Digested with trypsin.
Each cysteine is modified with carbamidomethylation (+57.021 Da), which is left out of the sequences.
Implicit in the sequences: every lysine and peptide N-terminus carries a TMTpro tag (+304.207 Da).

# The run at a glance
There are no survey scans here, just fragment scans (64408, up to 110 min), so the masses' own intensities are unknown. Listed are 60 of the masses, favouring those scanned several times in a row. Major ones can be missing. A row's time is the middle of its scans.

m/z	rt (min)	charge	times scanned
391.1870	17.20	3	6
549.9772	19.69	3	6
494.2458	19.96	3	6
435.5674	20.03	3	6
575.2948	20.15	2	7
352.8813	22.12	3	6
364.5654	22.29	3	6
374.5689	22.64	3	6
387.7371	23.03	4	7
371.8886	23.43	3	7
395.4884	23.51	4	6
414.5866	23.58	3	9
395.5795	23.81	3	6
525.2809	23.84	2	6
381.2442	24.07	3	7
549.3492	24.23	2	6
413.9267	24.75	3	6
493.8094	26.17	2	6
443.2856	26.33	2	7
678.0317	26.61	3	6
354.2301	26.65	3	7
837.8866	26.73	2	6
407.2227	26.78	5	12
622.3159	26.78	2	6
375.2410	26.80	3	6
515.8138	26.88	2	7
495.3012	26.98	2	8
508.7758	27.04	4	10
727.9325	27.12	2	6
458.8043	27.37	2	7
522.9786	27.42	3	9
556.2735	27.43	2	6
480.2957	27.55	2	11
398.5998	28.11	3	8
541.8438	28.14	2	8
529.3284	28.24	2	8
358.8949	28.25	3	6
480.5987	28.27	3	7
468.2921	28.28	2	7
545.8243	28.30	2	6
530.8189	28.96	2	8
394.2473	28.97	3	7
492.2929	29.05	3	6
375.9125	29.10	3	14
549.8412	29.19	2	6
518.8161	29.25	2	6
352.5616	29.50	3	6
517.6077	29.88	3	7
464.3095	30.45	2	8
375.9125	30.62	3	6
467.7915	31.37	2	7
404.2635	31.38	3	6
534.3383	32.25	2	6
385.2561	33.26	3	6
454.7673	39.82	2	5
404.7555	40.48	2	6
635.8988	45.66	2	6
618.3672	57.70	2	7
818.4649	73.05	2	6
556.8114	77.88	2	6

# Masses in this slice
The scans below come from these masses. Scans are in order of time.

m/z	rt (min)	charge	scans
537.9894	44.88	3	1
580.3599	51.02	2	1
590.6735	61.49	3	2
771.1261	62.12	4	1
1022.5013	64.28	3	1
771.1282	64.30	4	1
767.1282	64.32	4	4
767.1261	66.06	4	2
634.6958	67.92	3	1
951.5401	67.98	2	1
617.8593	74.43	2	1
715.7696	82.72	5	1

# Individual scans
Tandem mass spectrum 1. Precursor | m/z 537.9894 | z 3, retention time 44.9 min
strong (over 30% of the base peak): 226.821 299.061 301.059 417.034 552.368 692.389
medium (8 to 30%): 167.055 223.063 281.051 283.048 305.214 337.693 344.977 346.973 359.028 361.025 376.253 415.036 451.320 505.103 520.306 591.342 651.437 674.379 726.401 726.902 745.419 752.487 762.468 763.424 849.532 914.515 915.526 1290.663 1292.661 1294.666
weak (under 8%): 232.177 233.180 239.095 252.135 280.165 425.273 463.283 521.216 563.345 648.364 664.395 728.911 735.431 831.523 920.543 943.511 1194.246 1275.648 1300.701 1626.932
Proposed peptide: ASGATAPTVTK
Estimated probability: 99%
Lower-ranked matches: nothing close
Fragment matches: y2 at 552.37; b5 at 692.39; y1 at 451.32; b6 at 763.42; y3 at 651.44; b4 at 591.34; b5-H2O at 674.38; y5 at 849.53; b3 at 520.31; y4 at 752.49; whole tag at 305.21; b6-H2O at 745.42; b1 at 376.25; b2 at 463.28; y5^2+ at 425.27; a4 at 563.35; a6 at 735.43; a5 at 664.40; b8-H2O at 943.51; y5-H2O at 831.52

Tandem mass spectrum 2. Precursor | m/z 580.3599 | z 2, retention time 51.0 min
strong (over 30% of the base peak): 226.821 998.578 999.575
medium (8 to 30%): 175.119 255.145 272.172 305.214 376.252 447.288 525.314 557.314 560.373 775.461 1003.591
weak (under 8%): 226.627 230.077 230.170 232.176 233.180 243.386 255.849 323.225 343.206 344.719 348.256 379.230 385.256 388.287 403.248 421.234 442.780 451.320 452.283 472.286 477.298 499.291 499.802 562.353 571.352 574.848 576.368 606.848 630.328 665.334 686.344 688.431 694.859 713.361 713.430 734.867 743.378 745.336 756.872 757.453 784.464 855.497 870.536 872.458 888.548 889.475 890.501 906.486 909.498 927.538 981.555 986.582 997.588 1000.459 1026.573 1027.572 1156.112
Proposed peptide: AALQSIPR
Estimated probability: 70%
Lower-ranked matches: AAIQSLPR, probability 25%
Mass alone cannot separate the I and L versions.
Fragment matches, assuming the first: y1 at 175.12; y2-NH3 at 255.15; b3 at 560.37; whole tag at 305.21; b5 at 775.46; b1 at 376.25; b2 at 447.29; y2 at 272.17; b5-H2O at 757.45; b4 at 688.43; y7 at 784.46; b6-H2O at 870.54; precursor-H2O^2+ at 571.35; a1 at 348.26; y4 at 472.29; b6 at 888.55; y3 at 385.26; y6 at 713.43

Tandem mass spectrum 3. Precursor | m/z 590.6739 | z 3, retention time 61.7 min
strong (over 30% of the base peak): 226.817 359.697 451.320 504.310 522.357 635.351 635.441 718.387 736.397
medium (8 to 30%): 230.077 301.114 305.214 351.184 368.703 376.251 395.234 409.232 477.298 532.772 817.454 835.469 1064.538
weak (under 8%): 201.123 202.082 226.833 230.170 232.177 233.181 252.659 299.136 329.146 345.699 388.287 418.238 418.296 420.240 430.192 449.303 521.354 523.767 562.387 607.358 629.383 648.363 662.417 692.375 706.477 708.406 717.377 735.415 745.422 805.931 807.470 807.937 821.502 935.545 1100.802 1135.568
Proposed peptide: AQMTVNDALAK
Estimated probability: 99%
Lower-ranked matches: nothing close
Fragment matches: y2 at 522.36; y1 at 451.32; b3 at 635.35; b4 at 736.40; b2 at 504.31; b4-H2O at 718.39; y3 at 635.44; b1 at 376.25; whole tag at 305.21; b5 at 835.47; int. NDA at 301.11; int. ND at 230.08; b5-H2O at 817.45; b7 at 1064.54; y4 at 706.48; int. VND at 329.15; b8 at 1135.57; int. TVND at 430.19; int. TV at 201.12; a4 at 708.41; a3 at 607.36; y5 at 821.50; y6 at 935.55; int. ND-CO at 202.08; a5 at 807.47

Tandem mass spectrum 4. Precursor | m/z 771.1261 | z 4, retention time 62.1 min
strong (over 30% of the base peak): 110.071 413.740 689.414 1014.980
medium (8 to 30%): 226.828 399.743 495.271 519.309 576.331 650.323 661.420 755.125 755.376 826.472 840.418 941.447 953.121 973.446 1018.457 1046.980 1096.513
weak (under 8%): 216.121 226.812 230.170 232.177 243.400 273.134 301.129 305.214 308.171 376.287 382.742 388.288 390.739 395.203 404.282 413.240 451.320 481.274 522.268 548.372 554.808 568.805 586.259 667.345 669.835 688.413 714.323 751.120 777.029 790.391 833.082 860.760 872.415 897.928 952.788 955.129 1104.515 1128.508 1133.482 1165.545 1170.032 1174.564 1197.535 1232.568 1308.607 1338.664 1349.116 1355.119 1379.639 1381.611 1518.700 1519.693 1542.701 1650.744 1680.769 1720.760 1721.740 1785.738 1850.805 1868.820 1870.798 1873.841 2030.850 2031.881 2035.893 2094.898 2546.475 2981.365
Proposed peptide: VDGLHYFSDNKD[-18.0106]VDGDQTYM[+15.9949]R
Estimated probability: 30%
Lower-ranked matches: VDGLHYFSDNKDVD[-18.0106]GDQTYM[+15.9949]R, probability 30%; VDGLHYFSDNKDVDGD[-18.0106]QTYM[+15.9949]R, probability 30%
The doubt is over which residue is modified.
Fragment matches, assuming the first: b4 at 689.41; b5^2+ at 413.74; imm H at 110.07; y15-CH4SO^2+ at 1014.98; b3 at 576.33; a4 at 661.42; y14-CH4SO^2+ at 941.45; y16-CH4SO^2+ at 1096.51; b6^2+ at 495.27; b2 at 519.31; precursor-CH4SO^4+ 13C at 755.38; precursor-CH4SO^4+ at 755.13; y5-CH4SO at 650.32; y12-CH4SO^2+ at 840.42; b5 at 826.47; y15^2+ at 1046.98; y14^2+ at 973.45; y5 at 714.32; b1 at 404.28; y10-CH4SO at 1133.48; y16^2+ at 1128.51; int. HY at 301.13; b9^2+ at 669.84; b7^2+ at 568.81; y12^2+ at 872.42; int. HY-CO at 273.13; whole tag at 305.21; int. GLH at 308.17; a1 at 376.29; y4-CH4SO at 522.27; y4 at 586.26; b9 at 1338.66

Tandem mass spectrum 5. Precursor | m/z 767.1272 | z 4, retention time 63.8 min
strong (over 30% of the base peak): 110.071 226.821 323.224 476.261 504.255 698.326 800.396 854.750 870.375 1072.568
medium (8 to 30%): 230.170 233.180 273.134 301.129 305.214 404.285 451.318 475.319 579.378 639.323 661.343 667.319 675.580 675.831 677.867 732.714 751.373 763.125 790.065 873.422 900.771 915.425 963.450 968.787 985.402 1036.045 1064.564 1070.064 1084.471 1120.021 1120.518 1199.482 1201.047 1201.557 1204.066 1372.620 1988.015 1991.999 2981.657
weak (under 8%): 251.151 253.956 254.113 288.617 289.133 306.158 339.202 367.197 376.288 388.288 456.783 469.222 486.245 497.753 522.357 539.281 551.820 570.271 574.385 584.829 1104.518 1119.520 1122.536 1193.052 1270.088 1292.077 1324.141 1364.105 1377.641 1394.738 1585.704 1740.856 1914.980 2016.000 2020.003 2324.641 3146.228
Proposed peptide: VDGLHYFSD[-18.0106]NKDVDGDQTYMR
Estimated probability: 45%
Lower-ranked matches: VDGLHYFS[-18.0106]DNKDVDGDQTYMR, probability 30%; VD[-18.0106]GLHYFSDNKDVDGDQTYMR, probability 15%
The doubt is over which residue is modified.
Fragment matches, assuming the first: y7 at 870.38; y5 at 698.33; imm H at 110.07; y9 at 1084.47; b12^3+ at 661.34; y8 at 985.40; y16^2+ at 1120.52; y12^2+ at 873.42; y10 at 1199.48; b14^3+ at 732.71; b16^3+ at 790.07; b1 at 404.29; whole tag at 305.21; y4 at 570.27; y3 at 469.22; a1 at 376.29; y2 at 306.16; y2-NH3 at 289.13

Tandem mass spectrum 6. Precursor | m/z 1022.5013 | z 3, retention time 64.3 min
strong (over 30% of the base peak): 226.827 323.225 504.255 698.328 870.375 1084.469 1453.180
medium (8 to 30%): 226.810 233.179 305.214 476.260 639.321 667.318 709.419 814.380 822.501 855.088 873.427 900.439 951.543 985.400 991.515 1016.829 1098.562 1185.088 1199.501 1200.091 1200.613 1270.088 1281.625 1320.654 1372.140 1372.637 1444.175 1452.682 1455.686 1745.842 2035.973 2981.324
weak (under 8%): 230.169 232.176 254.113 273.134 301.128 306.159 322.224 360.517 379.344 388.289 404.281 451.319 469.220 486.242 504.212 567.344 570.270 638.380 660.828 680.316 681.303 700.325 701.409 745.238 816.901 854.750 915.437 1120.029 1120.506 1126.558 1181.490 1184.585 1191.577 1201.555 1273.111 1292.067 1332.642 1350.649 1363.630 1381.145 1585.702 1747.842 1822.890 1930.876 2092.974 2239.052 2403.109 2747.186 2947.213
Proposed peptide: VDGLHYFSD[-18.0106]NKDVDGDQTYMR
Estimated probability: 35%
Lower-ranked matches: VD[-18.0106]GLHYFSDNKDVDGDQTYMR, probability 30%; VDGLHYFS[-18.0106]DNKDVDGDQTYMR, probability 25%; other, probability 10%
The doubt is over which residue is modified.
Fragment matches, assuming the first: y7 at 870.38; y5 at 698.33; y9 at 1084.47; b14^2+ at 1098.56; b12^2+ at 991.52; precursor-NH3^3+ at 1016.83; y8 at 985.40; b9 at 1320.65; y12^2+ at 873.43; y10 at 1199.50; whole tag at 305.21; y12 at 1745.84; b1 at 404.28; y3 at 469.22; b16^2+ at 1184.59; y5-H2O at 680.32; y5-NH3 at 681.30; y2 at 306.16; y4 at 570.27; y16^2+ at 1120.51; b9^2+ at 660.83; y10-H2O at 1181.49

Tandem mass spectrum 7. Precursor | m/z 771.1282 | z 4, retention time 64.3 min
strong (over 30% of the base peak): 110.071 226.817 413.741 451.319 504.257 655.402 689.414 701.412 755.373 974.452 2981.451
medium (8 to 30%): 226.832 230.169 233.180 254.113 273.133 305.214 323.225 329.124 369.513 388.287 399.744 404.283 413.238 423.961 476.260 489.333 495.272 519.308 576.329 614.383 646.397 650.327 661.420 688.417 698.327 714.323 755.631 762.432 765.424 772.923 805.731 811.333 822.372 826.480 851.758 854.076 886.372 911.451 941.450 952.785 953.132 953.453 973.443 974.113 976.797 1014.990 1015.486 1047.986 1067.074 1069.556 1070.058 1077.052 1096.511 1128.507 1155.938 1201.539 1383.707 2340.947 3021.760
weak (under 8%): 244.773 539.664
Proposed peptide: VDGLHYFSD[-18.0106]NKDVDGDQTYM[+15.9949]R
Estimated probability: 10%
Lower-ranked matches: VDGLHYFSDNKD[-18.0106]VDGDQTYM[+15.9949]R, probability 10%; VDGLHYFSDNKDVD[-18.0106]GDQTYM[+15.9949]R, probability 10%; VDGLHYFS[-18.0106]DNKDVDGDQTYM[+15.9949]R, probability 5%; other, probability 65%
The doubt is over which residue is modified.
Fragment matches, assuming the first: b4 at 689.41; b5^2+ at 413.74; imm H at 110.07; b3 at 576.33; y16-CH4SO^2+ at 1096.51; a4 at 661.42; y7-CH4SO at 822.37; int. KDVD at 762.43; y14-CH4SO^2+ at 941.45; y7 at 886.37; y5-CH4SO at 650.33; y5 at 714.32; b6^2+ at 495.27; y16^2+ at 1128.51; b1 at 404.28; b2 at 519.31; whole tag at 305.21; y14^2+ at 973.44; y15^3+ at 698.33; y6-H2O at 811.33; b5 at 826.48

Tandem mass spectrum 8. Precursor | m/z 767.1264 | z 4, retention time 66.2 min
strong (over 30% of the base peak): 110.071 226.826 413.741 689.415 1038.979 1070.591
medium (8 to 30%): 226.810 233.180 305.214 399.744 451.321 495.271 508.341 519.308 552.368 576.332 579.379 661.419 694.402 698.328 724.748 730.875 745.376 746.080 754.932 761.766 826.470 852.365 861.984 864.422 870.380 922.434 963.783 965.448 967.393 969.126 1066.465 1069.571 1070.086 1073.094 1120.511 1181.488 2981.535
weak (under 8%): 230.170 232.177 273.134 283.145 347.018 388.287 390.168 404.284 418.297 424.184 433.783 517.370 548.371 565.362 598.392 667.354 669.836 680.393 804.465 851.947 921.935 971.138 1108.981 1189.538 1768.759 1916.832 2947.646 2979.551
Proposed peptide: VDGLHYFSDNKDVDGD[-18.0106]QTYMR
Estimated probability: 50%
Lower-ranked matches: VDGLHYFSDNKDVD[-18.0106]GDQTYMR, probability 40%; other, probability 10%
The doubt is over which residue is modified.
Fragment matches, assuming the first: b4 at 689.42; b5^2+ at 413.74; imm H at 110.07; y15^2+ at 1038.98; a4 at 661.42; b3 at 576.33; y16^2+ at 1120.51; y7 at 852.37; b6^2+ at 495.27; y14^2+ at 965.45; b2 at 519.31; y12^2+ at 864.42; whole tag at 305.21; y5 at 698.33; b5 at 826.47; y13^2+ 13C at 922.43; y9 at 1066.47; y10 at 1181.49; y8 at 967.39; b1 at 404.28; b12^3+ at 667.35; y13^2+ at 921.94; b9^2+ at 669.84

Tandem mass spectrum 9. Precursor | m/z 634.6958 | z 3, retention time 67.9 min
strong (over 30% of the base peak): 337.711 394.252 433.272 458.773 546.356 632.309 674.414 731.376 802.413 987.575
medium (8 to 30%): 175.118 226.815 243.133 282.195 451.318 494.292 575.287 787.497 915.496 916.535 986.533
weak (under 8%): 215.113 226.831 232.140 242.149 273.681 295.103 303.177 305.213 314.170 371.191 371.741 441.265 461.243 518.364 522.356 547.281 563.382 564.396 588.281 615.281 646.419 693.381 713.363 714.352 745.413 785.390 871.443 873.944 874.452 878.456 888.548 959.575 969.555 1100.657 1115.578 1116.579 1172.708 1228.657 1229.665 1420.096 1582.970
Proposed peptide: QIQIEAIAVGNGTAGR
Estimated probability: 99%
Lower-ranked matches: nothing close
Fragment matches: b3 at 674.41; y7 at 632.31; y9 at 802.41; b1 at 433.27; b2 at 546.36; y8 at 731.38; b6 at 987.58; b4 at 787.50; b5 at 916.54; y10 at 915.50; int. IE at 243.13; y6 at 575.29; y11 at 986.53; y1 at 175.12; y12 13C at 1116.58; y12 at 1115.58; y7-NH3 at 615.28; int. IEA at 314.17; y5 at 461.24; int. IQ at 242.15; a3 at 646.42; y9-NH3 at 785.39; int. QIE at 371.19; y3 at 303.18; whole tag at 305.21; y8-NH3 at 714.35; a2 at 518.36; y2-NH3 at 215.11; b7 at 1100.66; y2 at 232.14; y8-H2O at 713.36; a6 at 959.58; y13 at 1228.66; a5 at 888.55

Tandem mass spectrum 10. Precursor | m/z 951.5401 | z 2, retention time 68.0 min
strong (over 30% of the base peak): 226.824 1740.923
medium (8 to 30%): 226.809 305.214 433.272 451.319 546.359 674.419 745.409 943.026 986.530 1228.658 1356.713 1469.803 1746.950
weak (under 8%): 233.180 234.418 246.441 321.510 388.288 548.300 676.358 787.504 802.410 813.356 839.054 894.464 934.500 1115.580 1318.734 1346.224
Same neutral mass as scan 9, at another charge and at about the same time. Shared peaks include that scan's b1, b2, b3, b4, y9, y11, y12 and y13.
Proposed peptide: QIQIEAIAVGNGTAGR
Estimated probability: 90%
Lower-ranked matches: nothing close
Fragment matches: b1 at 433.27; y14 at 1356.71; y15 at 1469.80; precursor-NH3^2+ at 943.03; y13 at 1228.66; y11 at 986.53; b3 at 674.42; b2 at 546.36; whole tag at 305.21; y12 at 1115.58; y9 at 802.41; b4 at 787.50

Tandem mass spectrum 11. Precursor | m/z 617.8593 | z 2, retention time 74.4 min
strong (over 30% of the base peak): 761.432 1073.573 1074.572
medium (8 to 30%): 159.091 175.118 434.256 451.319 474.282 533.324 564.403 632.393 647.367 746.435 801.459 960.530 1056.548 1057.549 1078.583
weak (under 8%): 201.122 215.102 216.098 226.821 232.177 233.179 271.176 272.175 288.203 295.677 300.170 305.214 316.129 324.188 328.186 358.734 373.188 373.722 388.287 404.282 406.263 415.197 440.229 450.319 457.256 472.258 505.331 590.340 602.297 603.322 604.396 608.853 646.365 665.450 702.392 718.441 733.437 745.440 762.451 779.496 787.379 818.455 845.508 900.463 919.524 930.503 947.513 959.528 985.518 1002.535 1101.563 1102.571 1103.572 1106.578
Proposed peptide: EVVEWLR
Estimated probability: 99%
Lower-ranked matches: nothing close
Fragment matches: b4 at 761.43; y3 at 474.28; y1 at 175.12; b3 at 632.39; b2 at 533.32; y6 at 801.46; b1 at 434.26; imm W at 159.09; b5 at 947.51; y2-NH3 at 271.18; y3-NH3 at 457.26; a5 at 919.52; y2 at 288.20; y4 at 603.32; precursor-H2O^2+ at 608.85; y5 at 702.39; whole tag at 305.21; a4 at 733.44; int. VVE at 328.19; int. VEW at 415.20; a1 at 406.26; a2 at 505.33; a3 at 604.40
Looks chimeric with: VEGGVVDLNTLK, charge 3, m/z 618.04; its peaks: y1 at 451.32; y2 at 564.40; b4 at 647.37; y3 at 665.45; b5 at 746.44; y4 at 779.50; b6 at 845.51; b7 at 960.53

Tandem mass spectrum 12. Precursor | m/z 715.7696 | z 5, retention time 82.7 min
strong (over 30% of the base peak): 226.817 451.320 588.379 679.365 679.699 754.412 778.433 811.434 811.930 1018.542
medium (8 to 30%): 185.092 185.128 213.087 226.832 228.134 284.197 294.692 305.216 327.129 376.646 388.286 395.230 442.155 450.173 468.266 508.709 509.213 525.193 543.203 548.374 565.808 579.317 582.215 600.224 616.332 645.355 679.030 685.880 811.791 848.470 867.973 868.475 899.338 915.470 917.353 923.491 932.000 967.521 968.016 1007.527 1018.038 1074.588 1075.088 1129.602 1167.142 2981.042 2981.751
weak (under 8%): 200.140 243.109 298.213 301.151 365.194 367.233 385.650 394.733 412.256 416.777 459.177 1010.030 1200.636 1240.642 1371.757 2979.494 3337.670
Proposed peptide: no peptide assigned

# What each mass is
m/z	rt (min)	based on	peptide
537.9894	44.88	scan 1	ASGATAPTVTK
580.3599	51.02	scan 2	AALQSIPR (I or L uncertain)
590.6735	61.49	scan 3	AQMTVNDALAK
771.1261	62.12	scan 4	VDGLHYFSDNKD[-18.0106]VDGDQTYM[+15.9949]R (site uncertain)
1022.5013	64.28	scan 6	VDGLHYFSD[-18.0106]NKDVDGDQTYMR (site uncertain)
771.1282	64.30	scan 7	VDGLHYFSD[-18.0106]NKDVDGDQTYM[+15.9949]R (only a guess)
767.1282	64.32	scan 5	VDGLHYFSD[-18.0106]NKDVDGDQTYMR (site uncertain)
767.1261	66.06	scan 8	VDGLHYFSDNKDVDGD[-18.0106]QTYMR (site uncertain)
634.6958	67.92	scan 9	QIQIEAIAVGNGTAGR
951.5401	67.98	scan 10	QIQIEAIAVGNGTAGR
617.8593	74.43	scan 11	EVVEWLR
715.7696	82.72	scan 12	not assigned